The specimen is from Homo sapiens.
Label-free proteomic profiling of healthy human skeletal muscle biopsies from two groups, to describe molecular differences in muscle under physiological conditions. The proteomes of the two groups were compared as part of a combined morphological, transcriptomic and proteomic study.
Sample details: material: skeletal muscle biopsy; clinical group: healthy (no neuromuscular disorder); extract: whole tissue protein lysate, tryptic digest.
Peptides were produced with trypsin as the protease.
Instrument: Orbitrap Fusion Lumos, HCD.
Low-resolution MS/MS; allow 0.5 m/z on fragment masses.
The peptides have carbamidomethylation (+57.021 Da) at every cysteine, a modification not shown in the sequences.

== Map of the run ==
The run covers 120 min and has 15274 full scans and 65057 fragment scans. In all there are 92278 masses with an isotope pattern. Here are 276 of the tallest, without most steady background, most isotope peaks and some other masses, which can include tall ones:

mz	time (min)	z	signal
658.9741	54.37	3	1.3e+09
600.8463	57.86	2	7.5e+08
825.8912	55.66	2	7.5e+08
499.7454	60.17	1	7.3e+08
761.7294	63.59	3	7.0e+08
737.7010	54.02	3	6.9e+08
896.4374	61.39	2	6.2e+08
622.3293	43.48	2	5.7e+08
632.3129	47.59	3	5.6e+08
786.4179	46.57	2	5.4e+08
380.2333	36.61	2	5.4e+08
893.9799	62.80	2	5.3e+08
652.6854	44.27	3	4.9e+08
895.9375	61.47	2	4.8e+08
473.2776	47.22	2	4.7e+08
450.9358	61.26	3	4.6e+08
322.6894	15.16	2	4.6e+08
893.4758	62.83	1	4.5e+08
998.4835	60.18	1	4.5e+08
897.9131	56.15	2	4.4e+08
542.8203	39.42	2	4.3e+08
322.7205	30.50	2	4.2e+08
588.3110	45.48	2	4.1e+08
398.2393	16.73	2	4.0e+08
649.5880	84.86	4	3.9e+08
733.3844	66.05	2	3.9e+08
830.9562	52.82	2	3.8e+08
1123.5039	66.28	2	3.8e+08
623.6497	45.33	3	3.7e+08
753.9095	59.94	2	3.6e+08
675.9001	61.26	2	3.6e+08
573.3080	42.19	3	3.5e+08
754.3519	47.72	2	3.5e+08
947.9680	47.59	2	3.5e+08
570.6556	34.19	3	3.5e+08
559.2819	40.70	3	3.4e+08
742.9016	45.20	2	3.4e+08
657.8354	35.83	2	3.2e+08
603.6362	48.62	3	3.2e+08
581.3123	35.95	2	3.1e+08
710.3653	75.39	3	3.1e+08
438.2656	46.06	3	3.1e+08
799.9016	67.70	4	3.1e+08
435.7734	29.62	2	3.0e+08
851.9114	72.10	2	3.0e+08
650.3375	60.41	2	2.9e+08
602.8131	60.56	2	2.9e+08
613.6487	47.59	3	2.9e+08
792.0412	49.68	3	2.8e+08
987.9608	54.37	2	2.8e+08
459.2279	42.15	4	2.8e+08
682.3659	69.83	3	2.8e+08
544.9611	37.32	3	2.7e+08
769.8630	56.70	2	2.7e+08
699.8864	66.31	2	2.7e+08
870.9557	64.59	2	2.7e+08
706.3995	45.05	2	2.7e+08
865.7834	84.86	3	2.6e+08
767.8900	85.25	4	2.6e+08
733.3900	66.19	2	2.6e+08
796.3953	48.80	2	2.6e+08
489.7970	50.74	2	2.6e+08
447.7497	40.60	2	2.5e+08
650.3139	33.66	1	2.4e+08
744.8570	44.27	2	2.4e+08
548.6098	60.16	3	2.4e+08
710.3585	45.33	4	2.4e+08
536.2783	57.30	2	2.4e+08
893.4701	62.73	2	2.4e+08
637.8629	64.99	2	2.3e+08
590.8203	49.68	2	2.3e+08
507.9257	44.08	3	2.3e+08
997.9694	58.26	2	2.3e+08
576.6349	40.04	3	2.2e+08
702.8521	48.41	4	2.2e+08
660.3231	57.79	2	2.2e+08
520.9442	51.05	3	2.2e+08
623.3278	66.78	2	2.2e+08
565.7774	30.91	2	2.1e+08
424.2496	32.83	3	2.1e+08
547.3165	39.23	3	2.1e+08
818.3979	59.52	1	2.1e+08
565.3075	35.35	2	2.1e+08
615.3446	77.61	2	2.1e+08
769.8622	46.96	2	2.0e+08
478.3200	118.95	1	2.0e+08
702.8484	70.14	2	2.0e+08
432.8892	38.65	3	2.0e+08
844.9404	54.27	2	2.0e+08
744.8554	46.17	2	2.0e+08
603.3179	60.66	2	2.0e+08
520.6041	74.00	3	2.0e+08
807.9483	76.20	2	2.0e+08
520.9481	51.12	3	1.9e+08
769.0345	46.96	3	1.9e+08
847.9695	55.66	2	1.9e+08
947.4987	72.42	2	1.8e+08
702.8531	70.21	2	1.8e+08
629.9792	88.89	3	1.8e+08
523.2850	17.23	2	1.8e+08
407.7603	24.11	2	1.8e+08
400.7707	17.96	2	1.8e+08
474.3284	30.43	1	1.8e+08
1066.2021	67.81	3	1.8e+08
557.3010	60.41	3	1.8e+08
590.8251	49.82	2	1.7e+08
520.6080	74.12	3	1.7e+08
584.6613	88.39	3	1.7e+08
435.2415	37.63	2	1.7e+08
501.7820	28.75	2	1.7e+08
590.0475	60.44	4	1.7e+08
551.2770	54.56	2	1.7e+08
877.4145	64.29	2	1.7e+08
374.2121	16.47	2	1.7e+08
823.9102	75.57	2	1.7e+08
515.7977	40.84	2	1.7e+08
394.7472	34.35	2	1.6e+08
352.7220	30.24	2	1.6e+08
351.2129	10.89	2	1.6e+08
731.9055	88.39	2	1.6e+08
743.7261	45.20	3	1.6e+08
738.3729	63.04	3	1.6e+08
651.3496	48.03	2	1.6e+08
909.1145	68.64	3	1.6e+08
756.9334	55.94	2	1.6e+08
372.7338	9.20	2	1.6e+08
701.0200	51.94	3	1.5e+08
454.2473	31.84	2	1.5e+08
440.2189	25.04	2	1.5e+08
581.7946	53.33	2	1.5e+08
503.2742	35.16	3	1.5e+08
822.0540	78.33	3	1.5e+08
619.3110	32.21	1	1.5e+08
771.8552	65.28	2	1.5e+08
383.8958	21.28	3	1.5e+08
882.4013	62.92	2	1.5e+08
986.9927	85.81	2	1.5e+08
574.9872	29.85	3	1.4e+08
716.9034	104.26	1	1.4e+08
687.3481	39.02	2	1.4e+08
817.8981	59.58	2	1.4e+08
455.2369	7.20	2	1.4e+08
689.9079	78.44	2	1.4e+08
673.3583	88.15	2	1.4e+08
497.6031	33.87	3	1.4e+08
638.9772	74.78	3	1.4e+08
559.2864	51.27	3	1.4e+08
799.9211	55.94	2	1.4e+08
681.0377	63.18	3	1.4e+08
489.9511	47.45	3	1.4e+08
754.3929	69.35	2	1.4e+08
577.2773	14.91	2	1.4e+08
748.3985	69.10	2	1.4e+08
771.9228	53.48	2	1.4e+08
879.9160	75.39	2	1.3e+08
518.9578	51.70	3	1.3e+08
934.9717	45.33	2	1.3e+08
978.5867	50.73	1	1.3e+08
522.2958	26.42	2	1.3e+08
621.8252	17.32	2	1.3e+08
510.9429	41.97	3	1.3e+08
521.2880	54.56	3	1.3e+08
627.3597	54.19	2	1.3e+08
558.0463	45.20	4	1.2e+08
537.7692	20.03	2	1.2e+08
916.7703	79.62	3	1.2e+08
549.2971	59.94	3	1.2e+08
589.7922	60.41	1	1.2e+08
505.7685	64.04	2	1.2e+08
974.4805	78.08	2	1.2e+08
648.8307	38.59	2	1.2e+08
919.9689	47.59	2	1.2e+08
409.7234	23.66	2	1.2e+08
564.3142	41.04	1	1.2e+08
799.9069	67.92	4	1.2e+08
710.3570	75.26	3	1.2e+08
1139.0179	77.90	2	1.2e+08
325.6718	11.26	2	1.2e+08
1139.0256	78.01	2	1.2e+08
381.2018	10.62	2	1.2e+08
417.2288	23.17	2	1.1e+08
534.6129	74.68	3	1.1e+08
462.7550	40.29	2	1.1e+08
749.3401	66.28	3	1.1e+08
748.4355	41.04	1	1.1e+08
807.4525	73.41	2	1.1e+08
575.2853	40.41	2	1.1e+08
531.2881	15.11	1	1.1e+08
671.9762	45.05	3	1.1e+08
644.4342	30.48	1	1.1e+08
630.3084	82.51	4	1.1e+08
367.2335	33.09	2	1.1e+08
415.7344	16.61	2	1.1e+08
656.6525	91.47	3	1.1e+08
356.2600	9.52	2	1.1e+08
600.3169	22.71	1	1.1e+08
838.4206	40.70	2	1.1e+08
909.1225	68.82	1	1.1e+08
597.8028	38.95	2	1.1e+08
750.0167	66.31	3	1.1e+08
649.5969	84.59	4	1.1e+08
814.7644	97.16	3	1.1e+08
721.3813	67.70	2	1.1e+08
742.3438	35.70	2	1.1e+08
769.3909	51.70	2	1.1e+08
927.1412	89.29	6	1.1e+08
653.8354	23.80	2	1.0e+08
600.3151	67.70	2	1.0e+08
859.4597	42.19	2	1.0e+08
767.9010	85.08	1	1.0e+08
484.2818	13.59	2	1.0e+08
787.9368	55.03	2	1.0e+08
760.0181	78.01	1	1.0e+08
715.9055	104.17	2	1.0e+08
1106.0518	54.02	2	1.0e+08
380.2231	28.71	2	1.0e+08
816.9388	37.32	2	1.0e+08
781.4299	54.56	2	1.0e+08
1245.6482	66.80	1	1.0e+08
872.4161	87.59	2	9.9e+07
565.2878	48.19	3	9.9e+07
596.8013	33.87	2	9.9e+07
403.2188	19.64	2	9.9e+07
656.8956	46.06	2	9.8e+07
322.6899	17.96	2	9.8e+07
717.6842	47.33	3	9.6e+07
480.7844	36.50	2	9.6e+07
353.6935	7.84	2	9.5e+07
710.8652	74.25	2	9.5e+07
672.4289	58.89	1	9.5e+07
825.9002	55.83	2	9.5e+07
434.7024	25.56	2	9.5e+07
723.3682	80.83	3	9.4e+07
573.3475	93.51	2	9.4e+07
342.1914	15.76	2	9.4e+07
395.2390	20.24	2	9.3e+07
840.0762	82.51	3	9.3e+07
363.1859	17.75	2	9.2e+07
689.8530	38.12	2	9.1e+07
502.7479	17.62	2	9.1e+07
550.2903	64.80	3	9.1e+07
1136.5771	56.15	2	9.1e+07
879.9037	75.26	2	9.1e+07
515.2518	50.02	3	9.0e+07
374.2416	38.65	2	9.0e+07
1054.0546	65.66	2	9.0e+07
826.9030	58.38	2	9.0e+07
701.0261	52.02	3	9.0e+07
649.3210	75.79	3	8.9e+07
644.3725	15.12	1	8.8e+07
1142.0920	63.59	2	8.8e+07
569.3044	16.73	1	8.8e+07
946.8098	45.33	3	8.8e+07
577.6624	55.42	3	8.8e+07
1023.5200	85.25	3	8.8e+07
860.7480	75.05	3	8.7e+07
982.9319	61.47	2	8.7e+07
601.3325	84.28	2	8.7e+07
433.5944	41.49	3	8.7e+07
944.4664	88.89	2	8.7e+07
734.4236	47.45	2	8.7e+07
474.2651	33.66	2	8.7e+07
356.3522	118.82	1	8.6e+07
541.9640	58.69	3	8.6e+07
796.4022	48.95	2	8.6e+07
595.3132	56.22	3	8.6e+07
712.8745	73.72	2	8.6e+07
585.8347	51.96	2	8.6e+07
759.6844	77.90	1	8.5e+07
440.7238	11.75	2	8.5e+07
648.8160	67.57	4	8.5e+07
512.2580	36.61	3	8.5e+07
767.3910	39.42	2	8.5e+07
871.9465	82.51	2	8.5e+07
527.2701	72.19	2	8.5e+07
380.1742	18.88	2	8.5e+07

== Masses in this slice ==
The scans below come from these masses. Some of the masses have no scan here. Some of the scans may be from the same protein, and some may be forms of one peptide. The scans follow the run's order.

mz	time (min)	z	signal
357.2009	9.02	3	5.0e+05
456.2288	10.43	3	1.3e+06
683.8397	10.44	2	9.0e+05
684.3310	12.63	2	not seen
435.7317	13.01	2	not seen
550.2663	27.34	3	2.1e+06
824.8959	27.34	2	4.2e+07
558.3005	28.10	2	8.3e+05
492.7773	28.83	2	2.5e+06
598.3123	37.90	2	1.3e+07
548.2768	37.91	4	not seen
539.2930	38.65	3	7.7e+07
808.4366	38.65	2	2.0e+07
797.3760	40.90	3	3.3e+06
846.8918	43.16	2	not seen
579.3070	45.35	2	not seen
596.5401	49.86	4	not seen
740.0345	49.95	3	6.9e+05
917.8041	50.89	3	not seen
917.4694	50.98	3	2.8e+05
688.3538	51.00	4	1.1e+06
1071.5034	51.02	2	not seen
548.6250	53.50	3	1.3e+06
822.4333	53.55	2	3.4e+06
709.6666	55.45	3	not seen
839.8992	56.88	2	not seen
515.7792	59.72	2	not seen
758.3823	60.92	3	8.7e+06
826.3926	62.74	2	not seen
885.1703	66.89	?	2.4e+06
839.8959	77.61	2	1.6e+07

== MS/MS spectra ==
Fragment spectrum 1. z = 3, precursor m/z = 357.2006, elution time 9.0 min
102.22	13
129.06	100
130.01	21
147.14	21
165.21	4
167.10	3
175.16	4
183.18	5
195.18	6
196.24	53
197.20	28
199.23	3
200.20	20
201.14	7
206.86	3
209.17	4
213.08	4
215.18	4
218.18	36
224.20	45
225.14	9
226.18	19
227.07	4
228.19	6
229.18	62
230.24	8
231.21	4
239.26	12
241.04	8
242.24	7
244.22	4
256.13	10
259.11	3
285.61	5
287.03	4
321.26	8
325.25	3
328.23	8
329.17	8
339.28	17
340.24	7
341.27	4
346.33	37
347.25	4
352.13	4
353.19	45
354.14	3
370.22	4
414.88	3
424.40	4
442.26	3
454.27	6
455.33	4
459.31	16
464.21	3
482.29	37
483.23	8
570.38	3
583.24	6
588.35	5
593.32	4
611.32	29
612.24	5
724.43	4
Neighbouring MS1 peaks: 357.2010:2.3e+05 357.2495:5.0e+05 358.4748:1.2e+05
Best match: QLEEE[-18.0106]IKAK - 55%; QLEE[-18.0106]EIKAK - 25%; QLE[-18.0106]EEIKAK - 5%
The doubt is over which residue is modified.
Protein: Myosin-2 (MYH2, Q9UKX2) (or a close relative)
Assigned peaks (top candidate): 129.06 y1-18, 147.14 y1, 200.20 y2-18, 218.18 y2, 224.20 b2-18, 328.23 y3-18, 346.33 y3, 353.19 b3-18, 354.14 b3-18 iso1, 414.88 y7^2, 459.31 y4, 482.29 b4-18, 483.23 b4-18 iso1, 570.38 y5, 593.32 b5-18, 611.32 b5, 612.24 b5 iso1, 724.43 b6

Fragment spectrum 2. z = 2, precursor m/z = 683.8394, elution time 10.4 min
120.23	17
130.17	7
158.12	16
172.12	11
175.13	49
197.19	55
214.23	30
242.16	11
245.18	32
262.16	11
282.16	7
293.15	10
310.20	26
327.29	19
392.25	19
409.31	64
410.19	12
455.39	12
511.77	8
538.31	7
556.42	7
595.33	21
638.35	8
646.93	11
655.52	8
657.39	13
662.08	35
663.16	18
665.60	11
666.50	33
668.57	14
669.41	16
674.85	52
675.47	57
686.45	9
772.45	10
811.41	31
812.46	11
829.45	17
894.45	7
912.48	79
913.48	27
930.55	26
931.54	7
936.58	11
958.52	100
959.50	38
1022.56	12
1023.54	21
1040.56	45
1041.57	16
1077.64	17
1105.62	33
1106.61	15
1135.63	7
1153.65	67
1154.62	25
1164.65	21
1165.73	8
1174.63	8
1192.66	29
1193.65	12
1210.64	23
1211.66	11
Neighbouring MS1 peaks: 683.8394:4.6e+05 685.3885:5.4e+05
Best match: GRLQTESGEFSR - 99%
Protein: Myosin-2 (MYH2, Q9UKX2)
Assigned peaks: 120.23 imm F, 158.12 y1-17, 175.13 y1, 197.19 b2-17, 214.23 b2, 245.18 y2-17, 262.16 y2, 310.20 b3-17, 327.29 b3, 392.25 y3-17, 409.31 y3, 410.19 y3 iso1, 455.39 b4, 556.42 b5, 595.33 y5, 655.52 y11^2, 674.85 precursor-18^2, 772.45 b7, 811.41 y7, 829.45 b8, 894.45 y8-18, 912.48 y8, 913.48 y8 iso1, 930.55 a9, 958.52 b9, 959.50 b9 iso1, 1022.56 y9-18, 1023.54 y9-17, 1040.56 y9, 1041.57 y9 iso1, 1077.64 a10, 1105.62 b10, 1106.61 b10 iso1, 1135.63 y10-18, 1153.65 y10, 1154.62 y10 iso1, 1164.65 a11, 1174.63 b11-18, 1192.66 b11, 1193.65 b11 iso1

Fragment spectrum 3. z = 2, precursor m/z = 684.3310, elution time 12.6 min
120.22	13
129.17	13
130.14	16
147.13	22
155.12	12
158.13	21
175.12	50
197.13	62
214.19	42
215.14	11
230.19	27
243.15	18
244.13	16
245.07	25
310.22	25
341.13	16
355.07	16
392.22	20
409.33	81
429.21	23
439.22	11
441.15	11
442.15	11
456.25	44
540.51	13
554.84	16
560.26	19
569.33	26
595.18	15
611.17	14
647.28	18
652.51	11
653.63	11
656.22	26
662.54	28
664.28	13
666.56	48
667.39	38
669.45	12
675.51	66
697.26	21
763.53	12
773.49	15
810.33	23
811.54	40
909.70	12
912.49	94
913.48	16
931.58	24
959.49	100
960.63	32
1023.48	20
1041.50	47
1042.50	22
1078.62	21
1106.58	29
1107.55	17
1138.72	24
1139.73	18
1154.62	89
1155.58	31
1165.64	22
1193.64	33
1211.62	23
Relative to scan 2, the neutral mass is about 0.98 Da heavier. The peaks in common include scan 2's b2, y1, y3, y7 and y8.
Best match: GRLQ[+0.9840]TESGEFSR - 99%
Protein: Myosin-2 (MYH2, Q9UKX2)
Assigned peaks: 120.22 imm F, 158.13 y1-17, 175.12 y1, 197.13 b2-17, 214.19 b2, 310.22 b3-17, 392.22 y3-17, 409.33 y3, 439.22 b4-17, 456.25 b4, 669.45 b6-17, 675.51 precursor-18^2, 773.49 b7, 811.54 y7, 912.49 y8, 913.48 y8 iso1, 959.49 b9, 960.63 b9 iso1, 1023.48 y9-18, 1041.50 y9, 1042.50 y9 iso1, 1078.62 a10, 1106.58 b10, 1107.55 b10 iso1, 1154.62 y10, 1155.58 y10 iso1, 1165.64 a11, 1193.64 b11

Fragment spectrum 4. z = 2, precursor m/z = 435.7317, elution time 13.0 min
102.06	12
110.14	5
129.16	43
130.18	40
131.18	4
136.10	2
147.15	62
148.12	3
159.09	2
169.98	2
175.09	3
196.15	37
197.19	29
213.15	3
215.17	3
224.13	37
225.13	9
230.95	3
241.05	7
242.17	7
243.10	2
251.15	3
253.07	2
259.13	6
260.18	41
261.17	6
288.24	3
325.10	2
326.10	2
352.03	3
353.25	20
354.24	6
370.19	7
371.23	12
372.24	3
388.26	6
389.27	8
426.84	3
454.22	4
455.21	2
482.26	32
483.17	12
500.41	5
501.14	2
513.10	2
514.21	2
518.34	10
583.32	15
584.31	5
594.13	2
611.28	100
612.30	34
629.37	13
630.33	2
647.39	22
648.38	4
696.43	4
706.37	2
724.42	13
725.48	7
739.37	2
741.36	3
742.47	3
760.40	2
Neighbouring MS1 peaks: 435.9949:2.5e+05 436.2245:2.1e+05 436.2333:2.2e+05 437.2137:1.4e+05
Best match: QLEE[-18.0106]EIK - 45%; QLE[-18.0106]EEIK - 10%
The doubt is over which residue is modified.
Protein: Myosin-2 (MYH2, Q9UKX2) (or a close relative), if the peptide is right
Assigned peaks (top candidate): 129.16 y1-18, 147.15 y1, 224.13 b2-18, 260.18 y2, 353.25 b3-18, 371.23 b3, 389.27 y3, 454.22 a4, 482.26 b4, 483.17 b4 iso1, 500.41 y4, 583.32 a5, 611.28 b5, 612.30 b5 iso1, 629.37 y5, 630.33 y5 iso1, 696.43 a6, 706.37 b6-18, 724.42 b6, 742.47 y6

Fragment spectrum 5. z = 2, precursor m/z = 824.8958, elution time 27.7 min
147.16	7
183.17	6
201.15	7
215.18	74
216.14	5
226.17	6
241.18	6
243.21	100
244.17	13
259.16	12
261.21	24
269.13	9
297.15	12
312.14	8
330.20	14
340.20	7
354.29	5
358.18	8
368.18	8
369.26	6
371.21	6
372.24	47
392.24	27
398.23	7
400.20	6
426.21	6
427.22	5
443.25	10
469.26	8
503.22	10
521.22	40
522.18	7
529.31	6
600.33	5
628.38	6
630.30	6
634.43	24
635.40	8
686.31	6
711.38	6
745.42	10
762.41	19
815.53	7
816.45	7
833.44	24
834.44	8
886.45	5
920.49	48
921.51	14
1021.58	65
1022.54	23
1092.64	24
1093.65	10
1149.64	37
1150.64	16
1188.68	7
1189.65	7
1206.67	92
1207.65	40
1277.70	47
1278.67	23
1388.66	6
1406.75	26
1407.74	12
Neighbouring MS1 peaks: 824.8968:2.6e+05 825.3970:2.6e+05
Best match: LEEAGGATSAQIEMNK - 99%
Protein: Myosin-2 (MYH2, Q9UKX2) (or a close relative)
Assigned peaks: 147.16 y1, 215.18 a2, 226.17 b2-17, 243.21 b2, 261.21 y2, 354.29 b3-18, 372.24 b3, 392.24 y3, 426.21 b4-17, 443.25 b4, 503.22 y4-18, 521.22 y4, 522.18 y4 iso1, 529.31 a6, 600.33 a7, 628.38 b7, 634.43 y5, 635.40 y5 iso1, 711.38 b8-18, 745.42 y6-17, 762.41 y6, 815.53 y7-18, 833.44 y7, 834.44 y7 iso1, 920.49 y8, 921.51 y8 iso1, 1021.58 y9, 1022.54 y9 iso1, 1092.64 y10, 1093.65 y10 iso1, 1149.64 y11, 1150.64 y11 iso1, 1188.68 y12-18, 1206.67 y12, 1207.65 y12 iso1, 1277.70 y13, 1278.67 y13 iso1, 1388.66 b14, 1406.75 y14, 1407.74 y14 iso1

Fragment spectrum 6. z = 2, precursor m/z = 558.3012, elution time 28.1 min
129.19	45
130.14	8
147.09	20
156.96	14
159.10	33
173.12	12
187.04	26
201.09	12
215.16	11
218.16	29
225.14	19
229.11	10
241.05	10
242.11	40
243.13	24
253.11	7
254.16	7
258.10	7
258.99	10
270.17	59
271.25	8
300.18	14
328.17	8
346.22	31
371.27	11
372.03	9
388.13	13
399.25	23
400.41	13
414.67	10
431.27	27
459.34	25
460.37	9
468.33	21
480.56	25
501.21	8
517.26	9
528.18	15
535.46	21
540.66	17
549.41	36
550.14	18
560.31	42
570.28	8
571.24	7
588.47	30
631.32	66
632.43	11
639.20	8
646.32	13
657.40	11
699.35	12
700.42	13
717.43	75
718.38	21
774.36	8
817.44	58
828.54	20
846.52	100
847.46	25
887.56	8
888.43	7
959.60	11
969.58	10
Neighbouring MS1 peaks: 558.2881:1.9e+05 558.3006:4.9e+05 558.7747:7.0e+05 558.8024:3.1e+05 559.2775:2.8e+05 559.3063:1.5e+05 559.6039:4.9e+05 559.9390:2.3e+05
Best match: [+27.9949]-QLEEEIKAK - 90%
Protein: Myosin-2 (MYH2, Q9UKX2) (or a close relative)
Assigned peaks: 129.19 a1 or y1-18, 147.09 y1, 156.96 b1, 218.16 y2, 242.11 a2, 253.11 b2-17, 270.17 b2, 328.17 y3-18, 346.22 y3, 371.27 a3, 399.25 b3, 459.34 y4, 460.37 y4 iso1, 528.18 b4, 549.41 precursor-18^2, 588.47 y5, 639.20 b5-18, 657.40 b5, 700.42 y6-17, 717.43 y6, 718.38 y6 iso1, 846.52 y7, 847.46 y7 iso1, 959.60 y8, 969.58 b8

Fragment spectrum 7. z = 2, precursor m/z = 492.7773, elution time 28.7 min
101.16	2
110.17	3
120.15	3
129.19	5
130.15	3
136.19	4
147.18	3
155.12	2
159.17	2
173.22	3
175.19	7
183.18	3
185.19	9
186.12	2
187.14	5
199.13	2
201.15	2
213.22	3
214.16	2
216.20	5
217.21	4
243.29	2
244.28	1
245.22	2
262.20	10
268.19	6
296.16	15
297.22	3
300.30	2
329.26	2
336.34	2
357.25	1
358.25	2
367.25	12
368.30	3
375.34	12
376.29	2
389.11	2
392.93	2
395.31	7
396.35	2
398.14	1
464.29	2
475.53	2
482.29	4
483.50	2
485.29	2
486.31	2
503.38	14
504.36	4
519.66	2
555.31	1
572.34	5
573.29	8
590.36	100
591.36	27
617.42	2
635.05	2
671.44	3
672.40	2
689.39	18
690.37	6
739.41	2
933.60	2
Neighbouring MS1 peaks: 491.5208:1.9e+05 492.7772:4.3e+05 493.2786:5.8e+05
Best match: E[-18.0106]ALVSQLSR - 35%
Protein: Myosin-2 (MYH2, Q9UKX2), if the peptide is right
Assigned peaks: 175.19 y1, 183.18 b2, 245.22 y2-17, 262.20 y2, 268.19 a3, 296.16 b3, 358.25 y3-17, 367.25 a4, 375.34 y3, 376.29 y3 iso1, 395.31 b4, 396.35 b4 iso1, 464.29 b5-18, 482.29 b5, 485.29 y4-18, 486.31 y4-17, 503.38 y4, 504.36 y4 iso1, 572.34 y5-18, 573.29 y5-17, 590.36 y5, 591.36 y5 iso1, 671.44 y6-18, 689.39 y6, 690.37 y6 iso1

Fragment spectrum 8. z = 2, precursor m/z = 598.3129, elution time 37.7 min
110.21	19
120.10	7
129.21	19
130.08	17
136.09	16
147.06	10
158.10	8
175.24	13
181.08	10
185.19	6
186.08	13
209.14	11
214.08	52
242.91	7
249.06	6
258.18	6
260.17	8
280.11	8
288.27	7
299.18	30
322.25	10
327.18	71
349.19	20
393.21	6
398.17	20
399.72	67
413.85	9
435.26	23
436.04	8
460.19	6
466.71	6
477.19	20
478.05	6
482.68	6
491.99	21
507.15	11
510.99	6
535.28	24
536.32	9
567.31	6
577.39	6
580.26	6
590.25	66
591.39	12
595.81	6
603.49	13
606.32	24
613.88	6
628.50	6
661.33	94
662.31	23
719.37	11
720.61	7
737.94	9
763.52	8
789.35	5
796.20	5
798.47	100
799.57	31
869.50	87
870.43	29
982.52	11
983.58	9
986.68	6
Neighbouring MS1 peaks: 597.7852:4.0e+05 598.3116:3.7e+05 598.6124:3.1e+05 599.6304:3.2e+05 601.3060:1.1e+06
Best match: [+27.9949]-NALAHALQSSR - 90%
Protein: Myosin-2 (MYH2, Q9UKX2) (or a close relative)
Assigned peaks: 110.21 imm H, 158.10 y1-17, 175.24 y1, 186.08 a2, 214.08 b2, 299.18 a3, 327.18 b3, 349.19 y3, 398.17 b4, 399.72 y7^2, 435.26 y8^2, 460.19 y4-17, 477.19 y4, 478.05 y4 iso1, 491.99 y9^2, 535.28 b5, 536.32 b5 iso1, 590.25 y5, 591.39 y5 iso1, 606.32 b6, 661.33 y6, 662.31 y6 iso1, 719.37 b7, 798.47 y7, 799.57 y7 iso1, 869.50 y8, 870.43 y8 iso1, 982.52 y9

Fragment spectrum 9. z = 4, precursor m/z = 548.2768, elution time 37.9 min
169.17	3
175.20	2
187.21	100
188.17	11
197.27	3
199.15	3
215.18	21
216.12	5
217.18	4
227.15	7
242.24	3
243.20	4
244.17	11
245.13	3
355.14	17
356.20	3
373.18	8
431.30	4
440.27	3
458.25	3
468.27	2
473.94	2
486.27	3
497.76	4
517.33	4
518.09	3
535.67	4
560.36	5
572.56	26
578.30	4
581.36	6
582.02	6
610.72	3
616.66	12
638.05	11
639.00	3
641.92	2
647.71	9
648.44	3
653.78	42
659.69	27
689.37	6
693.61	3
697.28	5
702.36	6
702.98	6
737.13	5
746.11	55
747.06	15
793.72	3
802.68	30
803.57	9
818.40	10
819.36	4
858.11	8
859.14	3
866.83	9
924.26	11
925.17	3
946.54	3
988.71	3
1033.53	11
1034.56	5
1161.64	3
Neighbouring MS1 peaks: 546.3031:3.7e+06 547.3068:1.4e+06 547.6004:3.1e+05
Best match: TLEDQLSELKSKEEEQQR - 99%
Protein: Myosin-2 (MYH2, Q9UKX2)
Assigned peaks: 175.20 y1, 187.21 a2, 215.18 b2, 431.30 y3, 560.36 y4, 572.56 y9-18^2 or y14-17^3, 581.36 y9^2, 616.66 y15^3, 638.05 y10^2, 659.69 y16^3, 689.37 y5, 702.36 y11^2, 746.11 y12^2, 802.68 y13^2, 818.40 y6, 819.36 y6 iso1, 866.83 y14^2, 924.26 y15^2, 946.54 y7, 988.71 y16^2, 1033.53 y8, 1034.56 y8 iso1, 1161.64 y9

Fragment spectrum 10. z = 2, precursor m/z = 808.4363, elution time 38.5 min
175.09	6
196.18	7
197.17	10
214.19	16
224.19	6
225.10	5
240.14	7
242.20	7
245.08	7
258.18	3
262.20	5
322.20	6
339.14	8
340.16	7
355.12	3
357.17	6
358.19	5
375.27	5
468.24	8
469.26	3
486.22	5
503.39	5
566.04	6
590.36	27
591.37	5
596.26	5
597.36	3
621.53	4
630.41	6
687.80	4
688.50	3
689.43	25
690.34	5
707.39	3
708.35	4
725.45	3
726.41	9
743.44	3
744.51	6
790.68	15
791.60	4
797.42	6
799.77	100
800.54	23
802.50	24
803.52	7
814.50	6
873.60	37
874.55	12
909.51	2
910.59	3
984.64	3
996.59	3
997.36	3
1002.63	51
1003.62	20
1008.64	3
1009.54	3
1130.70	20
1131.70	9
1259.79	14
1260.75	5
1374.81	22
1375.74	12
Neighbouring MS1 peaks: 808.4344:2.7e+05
Best match: QLDEKEALVSQLSR - 99%
Protein: Myosin-2 (MYH2, Q9UKX2)
Assigned peaks: 175.09 y1, 214.19 a2, 224.19 b2-18, 242.20 b2, 245.08 y2-17, 262.20 y2, 339.14 b3-18, 357.17 b3, 375.27 y3, 468.24 b4-18, 486.22 b4, 503.39 y4, 566.04 y10^2, 590.36 y5, 591.37 y5 iso1, 596.26 b5-18, 630.41 y11^2, 689.43 y6, 690.34 y6 iso1, 725.45 b6-18, 726.41 b6-17, 743.44 b6, 744.51 y13^2, 797.42 b7-17, 799.77 precursor-18^2, 802.50 y7, 803.52 y7 iso1, 814.50 b7, 873.60 y8, 874.55 y8 iso1, 909.51 b8-18, 910.59 b8-17, 984.64 y9-18, 1002.63 y9, 1003.62 y9 iso1, 1008.64 b9-18, 1009.54 b9-17, 1130.70 y10, 1131.70 y10 iso1, 1259.79 y11, 1260.75 y11 iso1, 1374.81 y12, 1375.74 y12 iso1

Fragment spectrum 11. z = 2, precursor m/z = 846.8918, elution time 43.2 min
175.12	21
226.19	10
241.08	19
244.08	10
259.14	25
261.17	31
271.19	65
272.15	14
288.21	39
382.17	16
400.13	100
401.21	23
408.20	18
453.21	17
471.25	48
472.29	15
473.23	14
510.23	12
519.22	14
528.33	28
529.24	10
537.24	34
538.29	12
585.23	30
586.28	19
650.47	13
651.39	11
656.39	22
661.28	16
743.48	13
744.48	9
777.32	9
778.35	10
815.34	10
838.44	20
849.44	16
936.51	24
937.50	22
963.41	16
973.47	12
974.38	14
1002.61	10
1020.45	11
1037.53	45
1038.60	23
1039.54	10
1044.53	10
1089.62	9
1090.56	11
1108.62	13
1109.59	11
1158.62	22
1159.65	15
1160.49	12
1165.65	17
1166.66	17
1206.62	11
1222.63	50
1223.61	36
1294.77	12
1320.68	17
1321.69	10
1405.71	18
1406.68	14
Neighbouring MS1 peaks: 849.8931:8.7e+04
Best match: [+27.9949]-LEEAGGATSAQIEM[+15.9949]NK - 85%
Protein: Myosin-2 (MYH2, Q9UKX2) (or a close relative)
Assigned peaks: 261.17 y2, 271.19 b2, 382.17 b3-18, 400.13 b3, 401.21 b3 iso1, 408.20 y3, 453.21 b4-18, 471.25 b4, 472.29 b4 iso1, 510.23 b5-18, 519.22 y4-18 or y9^2, 528.33 b5, 529.24 b5 iso1, 537.24 y4, 538.29 y4 iso1, 585.23 b6, 650.47 y5, 656.39 b7, 778.35 y6, 849.44 y7, 936.51 y8, 1020.45 y9-17, 1037.53 y9, 1038.60 y9 iso1, 1090.56 y10-18, 1108.62 y10, 1109.59 y10 iso1, 1165.65 y11, 1222.63 y12, 1223.61 y12 iso1, 1405.71 y14-17, 1406.68 y14-17 iso1

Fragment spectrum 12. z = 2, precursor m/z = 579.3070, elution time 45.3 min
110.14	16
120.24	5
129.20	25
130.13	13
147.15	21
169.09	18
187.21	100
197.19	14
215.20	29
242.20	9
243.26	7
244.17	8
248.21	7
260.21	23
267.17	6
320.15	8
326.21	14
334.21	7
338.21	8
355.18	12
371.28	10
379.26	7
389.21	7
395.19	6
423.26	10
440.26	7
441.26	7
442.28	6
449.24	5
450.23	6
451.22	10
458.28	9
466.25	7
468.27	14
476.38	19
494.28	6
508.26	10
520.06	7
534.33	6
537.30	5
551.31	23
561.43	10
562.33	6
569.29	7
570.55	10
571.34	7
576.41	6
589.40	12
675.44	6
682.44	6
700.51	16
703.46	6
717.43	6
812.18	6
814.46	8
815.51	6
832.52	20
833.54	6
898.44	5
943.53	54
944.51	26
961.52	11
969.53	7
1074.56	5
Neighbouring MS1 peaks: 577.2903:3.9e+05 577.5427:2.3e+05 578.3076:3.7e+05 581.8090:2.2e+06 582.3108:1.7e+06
Best match: not identified

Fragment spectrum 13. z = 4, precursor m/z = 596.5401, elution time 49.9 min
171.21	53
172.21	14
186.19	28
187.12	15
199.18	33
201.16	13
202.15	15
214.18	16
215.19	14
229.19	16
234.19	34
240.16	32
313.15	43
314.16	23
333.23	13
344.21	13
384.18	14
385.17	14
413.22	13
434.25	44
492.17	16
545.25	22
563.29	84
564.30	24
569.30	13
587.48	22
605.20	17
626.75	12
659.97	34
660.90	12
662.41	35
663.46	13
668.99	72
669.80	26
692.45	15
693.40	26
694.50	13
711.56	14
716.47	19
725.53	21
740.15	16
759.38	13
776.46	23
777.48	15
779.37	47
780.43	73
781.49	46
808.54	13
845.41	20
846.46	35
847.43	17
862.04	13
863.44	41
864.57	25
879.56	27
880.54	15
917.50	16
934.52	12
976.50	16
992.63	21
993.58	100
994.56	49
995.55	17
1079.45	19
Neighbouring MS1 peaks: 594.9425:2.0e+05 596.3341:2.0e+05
Best match: EKSEMKMEIDDLASNVETVSK - 99%
Protein: Myosin-2 (MYH2, Q9UKX2)
Assigned peaks: 234.19 y2, 240.16 b2-18, 333.23 y3, 434.25 y4, 563.29 y5, 564.30 y5 iso1, 605.20 b5, 659.97 b11-18^2, 662.41 y6, 663.46 y6 iso1, 668.99 b11^2, 725.53 b12^2, 759.38 y7-17, 776.46 y7, 777.48 y7 iso1, 846.46 b7-18 or y8-17, 863.44 y8, 864.57 y8 iso1, 917.50 y9-17, 934.52 y9, 993.58 b8, 994.56 b8 iso1

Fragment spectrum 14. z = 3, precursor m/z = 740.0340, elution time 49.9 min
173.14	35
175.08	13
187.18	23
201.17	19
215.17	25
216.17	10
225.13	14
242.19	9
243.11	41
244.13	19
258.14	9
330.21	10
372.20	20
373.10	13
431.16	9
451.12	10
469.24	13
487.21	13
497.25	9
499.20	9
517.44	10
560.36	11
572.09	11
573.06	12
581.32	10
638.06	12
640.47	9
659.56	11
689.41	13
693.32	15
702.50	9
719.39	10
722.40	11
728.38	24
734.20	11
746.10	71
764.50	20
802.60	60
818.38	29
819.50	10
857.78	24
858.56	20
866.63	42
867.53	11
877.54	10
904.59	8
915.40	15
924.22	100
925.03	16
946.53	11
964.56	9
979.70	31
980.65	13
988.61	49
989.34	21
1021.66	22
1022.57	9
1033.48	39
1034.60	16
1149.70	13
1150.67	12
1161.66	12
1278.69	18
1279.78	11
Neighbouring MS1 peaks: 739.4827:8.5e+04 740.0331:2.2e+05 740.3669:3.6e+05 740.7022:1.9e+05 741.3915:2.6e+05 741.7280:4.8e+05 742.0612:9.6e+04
Compared with scan 9, this peptide measures about 28.00 Da heavier. Shared peaks include that scan's y9^2, y10^2, y11^2, y12^2, y13^2, y14^2, y15^2 and y16^2. Moved by the same mass: that scan's b2 to 243.11.
Best match: [+27.9949]-TLEDQLSELKSKEEEQQR - 75%; T[+27.9949]LEDQLSELKSKEEEQQR - 10%
The doubt is over which residue is modified.
Protein: Myosin-2 (MYH2, Q9UKX2)
Assigned peaks (top candidate): 175.08 y1, 215.17 a2, 225.13 b2-18, 243.11 b2, 372.20 b3, 431.16 y3, 469.24 b4-18, 487.21 b4, 517.44 y8^2, 560.36 y4, 581.32 y9^2, 638.06 y10^2, 689.41 y5, 702.50 y11^2, 728.38 b6, 734.20 precursor-18^3, 746.10 y12^2, 802.60 y13^2, 818.38 y6, 819.50 y6 iso1, 866.63 y14^2, 924.22 y15^2, 946.53 y7, 979.70 y16-18^2, 988.61 y16^2, 1033.48 y8, 1034.60 y8 iso1, 1161.66 y9

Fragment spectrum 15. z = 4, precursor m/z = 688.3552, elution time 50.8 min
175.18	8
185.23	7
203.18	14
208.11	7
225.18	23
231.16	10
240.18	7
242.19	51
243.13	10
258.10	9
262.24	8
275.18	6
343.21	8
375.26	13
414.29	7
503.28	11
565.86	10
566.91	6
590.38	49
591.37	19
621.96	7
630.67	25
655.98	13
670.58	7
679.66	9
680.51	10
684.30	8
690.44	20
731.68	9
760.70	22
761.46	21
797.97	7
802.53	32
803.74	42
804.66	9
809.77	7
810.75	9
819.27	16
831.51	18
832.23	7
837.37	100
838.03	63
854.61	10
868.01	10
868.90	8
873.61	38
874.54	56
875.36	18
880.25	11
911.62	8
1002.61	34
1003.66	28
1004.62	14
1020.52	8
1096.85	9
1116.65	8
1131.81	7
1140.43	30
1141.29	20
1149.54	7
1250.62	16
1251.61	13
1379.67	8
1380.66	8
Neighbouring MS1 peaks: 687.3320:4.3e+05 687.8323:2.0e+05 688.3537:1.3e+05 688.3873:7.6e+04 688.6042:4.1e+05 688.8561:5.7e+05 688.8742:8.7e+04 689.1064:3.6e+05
Compared with scan 10, the neutral mass is about 1134.53 Da heavier. Shared peaks include that scan's y3, y4, y5, y7, y8, y9, y10^2 and y11^2.
Best match: LQTESGEFSRQLDEKEALVSQLSR - 99%
Protein: Myosin-2 (MYH2, Q9UKX2)
Assigned peaks: 175.18 y1, 225.18 b2-17, 242.19 b2, 262.24 y2, 343.21 b3, 375.26 y3, 503.28 y4, 565.86 y10^2, 590.38 y5, 591.37 y5 iso1, 630.67 y11^2, 731.68 y19^3, 760.70 y20^3, 802.53 y7, 803.74 y21^3, 810.75 b14^2, 837.37 y22^3, 873.61 y8, 1002.61 y9, 1096.85 y19^2, 1140.43 y20^2

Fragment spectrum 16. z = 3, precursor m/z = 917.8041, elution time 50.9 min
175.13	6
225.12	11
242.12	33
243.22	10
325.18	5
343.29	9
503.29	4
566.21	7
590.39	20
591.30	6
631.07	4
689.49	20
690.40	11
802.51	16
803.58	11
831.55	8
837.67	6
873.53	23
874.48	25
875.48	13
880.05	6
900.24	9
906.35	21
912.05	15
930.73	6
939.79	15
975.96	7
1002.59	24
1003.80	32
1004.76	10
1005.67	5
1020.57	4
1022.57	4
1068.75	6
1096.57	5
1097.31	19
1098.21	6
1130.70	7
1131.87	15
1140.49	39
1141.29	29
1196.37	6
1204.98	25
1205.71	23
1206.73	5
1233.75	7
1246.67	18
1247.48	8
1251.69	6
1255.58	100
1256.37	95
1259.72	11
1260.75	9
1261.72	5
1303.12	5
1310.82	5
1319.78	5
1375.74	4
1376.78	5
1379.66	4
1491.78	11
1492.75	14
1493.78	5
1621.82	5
Relative to scan 15, this peptide measures about 1.00 Da heavier. Shared peaks include that scan's y4, y5, y7, y8, y9, y19^2, y20^2 and y22^3.
Best match: LQTESGEFSRQ[+0.9840]LDEKEALVSQLSR - 65%
Protein: Myosin-2 (MYH2, Q9UKX2), if the peptide is right
Assigned peaks: 175.13 y1, 225.12 b2-17, 242.12 b2, 325.18 b3-18, 343.29 b3, 503.29 y4, 590.39 y5, 591.30 y5 iso1, 689.49 y6 or b12^2, 802.51 y7, 803.58 y7 iso1, 837.67 y22^3, 873.53 y8, 912.05 precursor-18^3, 930.73 y16^2, 939.79 b16^2, 1002.59 y9, 1003.80 y17^2, 1068.75 y18^2, 1097.31 y19^2, 1130.70 y10, 1140.49 y20^2, 1204.98 y21^2, 1246.67 b11-18 or y22-18^2, 1255.58 y22^2, 1259.72 y11, 1260.75 y11 iso1, 1310.82 y23-18^2, 1319.78 y23^2, 1492.75 b13, 1493.78 b13 iso1, 1621.82 b14

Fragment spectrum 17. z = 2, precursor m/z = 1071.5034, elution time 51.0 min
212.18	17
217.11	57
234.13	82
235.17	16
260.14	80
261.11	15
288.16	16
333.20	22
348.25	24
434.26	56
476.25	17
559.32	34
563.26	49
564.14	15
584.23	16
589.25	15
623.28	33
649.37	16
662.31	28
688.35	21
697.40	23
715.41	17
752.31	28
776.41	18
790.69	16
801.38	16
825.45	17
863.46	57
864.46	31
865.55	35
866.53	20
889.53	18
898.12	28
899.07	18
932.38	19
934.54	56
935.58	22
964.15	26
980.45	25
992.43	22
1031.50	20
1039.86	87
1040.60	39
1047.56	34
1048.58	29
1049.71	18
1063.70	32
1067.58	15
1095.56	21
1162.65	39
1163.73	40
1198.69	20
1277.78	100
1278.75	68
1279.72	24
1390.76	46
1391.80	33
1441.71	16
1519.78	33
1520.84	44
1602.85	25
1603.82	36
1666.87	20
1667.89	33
Compared with scan 13, the neutral mass is about 241.14 Da lighter. Shared peaks include that scan's y2, y3, y4, y5, y6, y7, y8 and y9. Moved by the same mass: scan 13's b8 to 752.31 (b6 here).
Best match: SEMKM[+15.9949]EIDDLASNVETVSK - 99%
Protein: Myosin-2 (MYH2, Q9UKX2)
Assigned peaks: 217.11 b2, 234.13 y2, 333.20 y3, 348.25 b3, 434.26 y4, 476.25 b4, 563.26 y5, 564.14 y5 iso1, 623.28 b5, 662.31 y6, 752.31 b6, 776.41 y7, 863.46 y8, 864.46 y8 iso1, 865.55 b7, 866.53 b7 iso1, 898.12 y16^2, 934.54 y9, 935.58 y9 iso1, 980.45 b8, 1047.56 y10, 1048.58 y10 iso1, 1095.56 b9, 1162.65 y11, 1277.78 y12, 1278.75 y12 iso1, 1390.76 y13, 1391.80 y13 iso1, 1519.78 y14, 1666.87 y15

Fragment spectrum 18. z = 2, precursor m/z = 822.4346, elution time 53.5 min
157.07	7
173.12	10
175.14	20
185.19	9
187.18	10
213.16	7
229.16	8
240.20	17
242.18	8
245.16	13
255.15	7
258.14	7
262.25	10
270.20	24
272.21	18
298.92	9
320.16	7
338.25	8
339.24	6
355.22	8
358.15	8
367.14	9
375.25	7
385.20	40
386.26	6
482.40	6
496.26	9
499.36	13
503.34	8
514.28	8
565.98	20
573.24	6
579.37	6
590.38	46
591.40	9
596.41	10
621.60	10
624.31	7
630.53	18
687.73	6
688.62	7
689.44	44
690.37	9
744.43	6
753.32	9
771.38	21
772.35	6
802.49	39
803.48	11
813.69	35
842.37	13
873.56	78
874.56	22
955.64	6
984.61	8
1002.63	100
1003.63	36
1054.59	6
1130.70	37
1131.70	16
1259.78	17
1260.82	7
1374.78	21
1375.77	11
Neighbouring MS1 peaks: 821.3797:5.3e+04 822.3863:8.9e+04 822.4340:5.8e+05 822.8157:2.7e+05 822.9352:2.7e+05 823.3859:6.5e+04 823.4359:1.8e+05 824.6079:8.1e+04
Compared with scan 10, this peptide measures about 28.00 Da heavier. Recurring here: that scan's y8, y9, y10, y10^2, y11, y11^2, y12 and y13^2. Moved by the same mass: scan 10's b2 to 270.20, b3 to 385.20, b4 to 514.28, b6 to 771.38, b7 to 842.37.
Best match: [+27.9949]-QLDEKEALVSQLSR - 90%
Protein: Myosin-2 (MYH2, Q9UKX2)
Assigned peaks: 157.07 b1, 175.14 y1, 242.18 a2, 245.16 y2-17, 262.25 y2, 270.20 b2, 367.14 b3-18, 375.25 y3, 385.20 b3, 386.26 b3 iso1, 496.26 b4-18, 503.34 y4, 514.28 b4, 565.98 y10^2, 573.24 y5-17, 590.38 y5, 591.40 y5 iso1, 621.60 y11-18^2, 624.31 b5-18, 630.53 y11^2, 689.44 y6, 690.37 y6 iso1, 744.43 y13^2, 753.32 b6-18, 771.38 b6, 772.35 b6 iso1, 802.49 y7, 803.48 y7 iso1, 813.69 precursor-18^2, 842.37 b7, 873.56 y8, 874.56 y8 iso1, 955.64 b8, 984.61 y9-18, 1002.63 y9, 1003.63 y9 iso1, 1054.59 b9, 1130.70 y10, 1131.70 y10 iso1, 1259.78 y11, 1260.82 y11 iso1, 1374.78 y12, 1375.77 y12 iso1

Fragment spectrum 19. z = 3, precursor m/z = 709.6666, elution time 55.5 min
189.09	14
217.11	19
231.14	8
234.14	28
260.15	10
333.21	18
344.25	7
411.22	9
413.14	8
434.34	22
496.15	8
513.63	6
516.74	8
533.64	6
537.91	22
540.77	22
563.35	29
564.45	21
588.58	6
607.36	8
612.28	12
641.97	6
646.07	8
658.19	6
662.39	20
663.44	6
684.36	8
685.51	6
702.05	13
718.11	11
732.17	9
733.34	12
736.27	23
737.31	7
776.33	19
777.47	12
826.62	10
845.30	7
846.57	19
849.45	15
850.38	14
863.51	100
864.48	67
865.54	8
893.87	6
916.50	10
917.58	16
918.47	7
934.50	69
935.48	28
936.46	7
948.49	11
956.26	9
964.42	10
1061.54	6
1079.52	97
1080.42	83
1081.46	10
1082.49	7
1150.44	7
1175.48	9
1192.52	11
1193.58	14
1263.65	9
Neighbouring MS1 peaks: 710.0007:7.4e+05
Compared with scan 17, this peptide measures about 15.01 Da lighter. Recurring here: scan 17's b2, y2, y3, y4, y5 and y6.
Best match: SEMKMEIDDLASN[+0.9840]VETVSK - 75%
Protein: Myosin-2 (MYH2, Q9UKX2), if the peptide is right
Assigned peaks: 189.09 a2, 217.11 b2, 234.14 y2, 333.21 y3, 434.34 y4, 563.35 y5, 607.36 b5, 662.39 y6, 663.44 y6 iso1, 733.34 b13^2, 736.27 b6, 737.31 b6 iso1, 777.47 y7, 826.62 y15^2, 849.45 b7, 864.48 y8, 865.54 y8 iso1, 956.26 y17^2, 964.42 b8, 1061.54 b9-18, 1079.52 b9, 1080.42 b9 iso1, 1175.48 b10-17, 1192.52 b10, 1263.65 b11

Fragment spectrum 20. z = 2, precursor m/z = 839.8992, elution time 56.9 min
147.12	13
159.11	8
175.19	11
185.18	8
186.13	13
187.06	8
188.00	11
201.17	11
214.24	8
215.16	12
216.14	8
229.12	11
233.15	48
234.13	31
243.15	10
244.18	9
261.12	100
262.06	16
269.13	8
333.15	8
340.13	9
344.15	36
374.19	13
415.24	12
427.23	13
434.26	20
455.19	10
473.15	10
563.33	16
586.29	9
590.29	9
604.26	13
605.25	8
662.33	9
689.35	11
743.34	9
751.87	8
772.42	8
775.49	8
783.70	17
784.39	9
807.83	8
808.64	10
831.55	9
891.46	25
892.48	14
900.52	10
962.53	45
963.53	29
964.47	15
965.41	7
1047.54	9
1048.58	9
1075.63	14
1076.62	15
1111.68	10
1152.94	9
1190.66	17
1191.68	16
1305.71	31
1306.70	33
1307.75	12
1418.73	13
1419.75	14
Relative to scan 13, the neutral mass is about 704.35 Da lighter. Shared peaks include that scan's y3, y4, y5 and y6.
Best match: MEIDDLAS[+27.9949]NVETVSK - 85%
Protein: Myosin-2 (MYH2, Q9UKX2)
Assigned peaks: 147.12 y1, 233.15 a2, 243.15 b2-18, 261.12 b2, 333.15 y3, 374.19 b3, 434.26 y4, 563.33 y5, 586.29 b5-18, 604.26 b5, 662.33 y6, 689.35 a6, 891.46 y8, 892.48 y8 iso1, 962.53 y9, 963.53 y9 iso1, 1075.63 y10, 1190.66 y11, 1191.68 y11 iso1, 1305.71 y12, 1418.73 y13, 1419.75 y13 iso1

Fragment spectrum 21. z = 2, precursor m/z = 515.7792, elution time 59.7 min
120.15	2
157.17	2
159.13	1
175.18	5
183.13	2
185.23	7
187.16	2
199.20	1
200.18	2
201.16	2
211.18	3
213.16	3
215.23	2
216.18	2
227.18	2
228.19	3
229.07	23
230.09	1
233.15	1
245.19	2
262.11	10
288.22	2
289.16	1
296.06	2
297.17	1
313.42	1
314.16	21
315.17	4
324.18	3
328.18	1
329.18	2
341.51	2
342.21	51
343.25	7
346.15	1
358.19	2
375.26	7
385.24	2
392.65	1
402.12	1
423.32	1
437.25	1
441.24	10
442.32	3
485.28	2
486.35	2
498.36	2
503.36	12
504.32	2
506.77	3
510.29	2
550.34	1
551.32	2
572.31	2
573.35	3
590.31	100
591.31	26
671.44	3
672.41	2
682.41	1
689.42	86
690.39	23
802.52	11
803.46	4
Relative to scan 18, the neutral mass is about 613.31 Da lighter. Recurring here: scan 18's y1, y2, y3, y4, y5, y6 and y7. Moved by the same mass: that scan's b7 to 229.07 (b2 here), b8 to 342.21 (b3 here), b9 to 441.24 (b4 here).
Best match: [+27.9949]-EALVSQLSR - 90%
Protein: Myosin-2 (MYH2, Q9UKX2)
Assigned peaks: 175.18 y1, 201.16 a2, 211.18 b2-18, 229.07 b2, 262.11 y2, 314.16 a3, 324.18 b3-18, 342.21 b3, 375.26 y3, 441.24 b4, 442.32 b4 iso1, 486.35 y4-17, 503.36 y4, 504.32 y4 iso1, 506.77 precursor-18^2, 572.31 y5-18, 573.35 y5-17, 590.31 y5, 591.31 y5 iso1, 671.44 y6-18, 689.42 y6, 690.39 y6 iso1, 802.52 y7, 803.46 y7 iso1

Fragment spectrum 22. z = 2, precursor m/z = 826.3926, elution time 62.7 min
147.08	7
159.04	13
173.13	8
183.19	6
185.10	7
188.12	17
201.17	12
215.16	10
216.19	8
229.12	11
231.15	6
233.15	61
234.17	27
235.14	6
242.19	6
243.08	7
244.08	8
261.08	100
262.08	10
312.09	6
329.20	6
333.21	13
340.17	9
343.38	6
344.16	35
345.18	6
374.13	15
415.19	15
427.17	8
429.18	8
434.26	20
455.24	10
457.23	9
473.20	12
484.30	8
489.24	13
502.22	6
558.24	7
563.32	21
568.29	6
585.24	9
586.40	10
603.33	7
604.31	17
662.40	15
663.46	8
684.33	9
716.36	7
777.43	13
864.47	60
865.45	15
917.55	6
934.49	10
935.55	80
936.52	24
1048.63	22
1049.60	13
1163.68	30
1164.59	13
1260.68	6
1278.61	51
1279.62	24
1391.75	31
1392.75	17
Against scan 20, this peptide measures about 27.01 Da lighter. Recurring here: scan 20's b2, b3, b5, y1, y3, y4, y5 and y6. Moved by the same mass: scan 20's y8 to 864.47, y9 to 935.55, y10 to 1048.63, y11 to 1163.68, y12 to 1278.61.
Best match: MEIDDLASN[+0.9840]VETVSK - 98%
Protein: Myosin-2 (MYH2, Q9UKX2)
Assigned peaks: 147.08 y1, 233.15 a2, 234.17 y2, 243.08 b2-18, 244.08 b2-17, 261.08 b2, 333.21 y3, 374.13 b3, 434.26 y4, 489.24 b4, 563.32 y5, 604.31 b5, 662.40 y6, 663.46 y6 iso1, 777.43 y7, 864.47 y8, 865.45 y8 iso1, 917.55 y9-18, 935.55 y9, 936.52 y9 iso1, 1048.63 y10, 1049.60 y10 iso1, 1163.68 y11, 1164.59 y11 iso1, 1260.68 y12-18, 1278.61 y12, 1279.62 y12 iso1, 1391.75 y13, 1392.75 y13 iso1

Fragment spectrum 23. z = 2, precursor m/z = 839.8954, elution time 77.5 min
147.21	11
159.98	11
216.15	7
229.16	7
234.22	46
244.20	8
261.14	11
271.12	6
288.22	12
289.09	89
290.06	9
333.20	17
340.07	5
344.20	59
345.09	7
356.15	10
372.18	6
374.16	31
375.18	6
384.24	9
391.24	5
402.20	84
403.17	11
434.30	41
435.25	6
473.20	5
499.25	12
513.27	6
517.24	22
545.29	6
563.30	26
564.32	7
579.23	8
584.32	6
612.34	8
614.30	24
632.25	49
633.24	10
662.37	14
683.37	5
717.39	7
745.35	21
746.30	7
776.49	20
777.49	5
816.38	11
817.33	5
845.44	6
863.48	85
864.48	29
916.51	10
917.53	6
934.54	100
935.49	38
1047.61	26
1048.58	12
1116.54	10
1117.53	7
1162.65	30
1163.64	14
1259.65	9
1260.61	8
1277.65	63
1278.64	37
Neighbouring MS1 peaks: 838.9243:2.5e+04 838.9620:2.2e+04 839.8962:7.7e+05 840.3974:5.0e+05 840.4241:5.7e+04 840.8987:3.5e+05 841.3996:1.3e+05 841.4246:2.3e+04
Same precursor as scan 20, but 21 min later. A modification may sit on another residue here, which would move the fragments between the two sites. Shared peaks include that scan's y1, y3, y4, y5 and y6.
Best match: [+27.9949]-MEIDDLASNVETVSK - 85%
Protein: Myosin-2 (MYH2, Q9UKX2)
Assigned peaks: 147.21 y1, 159.98 b1, 216.15 y2-18, 234.22 y2, 261.14 a2, 271.12 b2-18, 289.09 b2, 333.20 y3, 374.16 a3, 384.24 b3-18, 402.20 b3, 403.17 b3 iso1, 434.30 y4, 435.25 y4 iso1, 499.25 b4-18, 517.24 b4, 545.29 y5-18, 563.30 y5, 564.32 y5 iso1, 614.30 b5-18, 632.25 b5, 633.24 b5 iso1, 662.37 y6, 717.39 a6, 745.35 b6, 746.30 b6 iso1, 776.49 y7, 777.49 y7 iso1, 816.38 b7, 817.33 b7 iso1, 845.44 y8-18, 863.48 y8, 864.48 y8 iso1, 916.51 y9-18, 934.54 y9, 935.49 y9 iso1, 1047.61 y10, 1048.58 y10 iso1, 1116.54 b10, 1117.53 b10 iso1, 1162.65 y11, 1163.64 y11 iso1, 1259.65 y12-18, 1277.65 y12, 1278.64 y12 iso1

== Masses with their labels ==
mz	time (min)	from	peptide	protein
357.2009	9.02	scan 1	QLEEE[-18.0106]IKAK (site uncertain)	MYH2 (or a close relative)
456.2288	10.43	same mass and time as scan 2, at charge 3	GRLQTESGEFSR	MYH2
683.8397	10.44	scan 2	GRLQTESGEFSR	MYH2
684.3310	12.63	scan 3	GRLQ[+0.9840]TESGEFSR	MYH2
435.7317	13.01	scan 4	QLEE[-18.0106]EIK (only a guess)	MYH2 (or a close relative), if the peptide is right
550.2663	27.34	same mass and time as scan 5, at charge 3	LEEAGGATSAQIEMNK	MYH2 (or a close relative)
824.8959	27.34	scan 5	LEEAGGATSAQIEMNK	MYH2 (or a close relative)
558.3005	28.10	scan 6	[+27.9949]-QLEEEIKAK	MYH2 (or a close relative)
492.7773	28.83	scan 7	E[-18.0106]ALVSQLSR (only a guess)	MYH2, if the peptide is right
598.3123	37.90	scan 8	[+27.9949]-NALAHALQSSR	MYH2 (or a close relative)
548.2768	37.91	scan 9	TLEDQLSELKSKEEEQQR	MYH2
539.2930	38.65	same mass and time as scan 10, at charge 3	QLDEKEALVSQLSR	MYH2
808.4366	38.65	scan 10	QLDEKEALVSQLSR	MYH2
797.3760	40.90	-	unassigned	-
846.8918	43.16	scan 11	[+27.9949]-LEEAGGATSAQIEM[+15.9949]NK	MYH2 (or a close relative)
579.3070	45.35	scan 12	unassigned	-
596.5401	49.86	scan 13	EKSEMKMEIDDLASNVETVSK	MYH2
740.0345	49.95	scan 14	[+27.9949]-TLEDQLSELKSKEEEQQR (site uncertain)	MYH2
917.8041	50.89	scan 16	LQTESGEFSRQ[+0.9840]LDEKEALVSQLSR (uncertain)	MYH2, if the peptide is right
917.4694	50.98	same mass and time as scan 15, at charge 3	LQTESGEFSRQLDEKEALVSQLSR	MYH2
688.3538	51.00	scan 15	LQTESGEFSRQLDEKEALVSQLSR	MYH2
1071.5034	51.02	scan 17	SEMKM[+15.9949]EIDDLASNVETVSK	MYH2
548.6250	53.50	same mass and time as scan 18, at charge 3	[+27.9949]-QLDEKEALVSQLSR	MYH2
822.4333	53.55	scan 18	[+27.9949]-QLDEKEALVSQLSR	MYH2
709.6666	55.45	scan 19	SEMKMEIDDLASN[+0.9840]VETVSK (uncertain)	MYH2, if the peptide is right
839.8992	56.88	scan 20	MEIDDLAS[+27.9949]NVETVSK	MYH2
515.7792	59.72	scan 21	[+27.9949]-EALVSQLSR	MYH2
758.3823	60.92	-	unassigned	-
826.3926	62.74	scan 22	MEIDDLASN[+0.9840]VETVSK	MYH2
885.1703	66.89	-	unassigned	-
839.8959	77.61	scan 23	[+27.9949]-MEIDDLASNVETVSK	MYH2

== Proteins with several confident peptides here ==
- Scans 1, 2, 3, 5, 6, 8, 9, 10, 11, 13, 14, 15, 17, 18, 20, 21, 22 and 23: 11 peptides of Myosin-2 (MYH2, Q9UKX2). These scans cover residues 1156-1171, 1226-1246, 1257-1274, 1284-1309 and 1324-1343 of its 1941 residues. 3 of the peptides could also come from a close relative. Scans 4, 7, 16 and 19 may belong here too.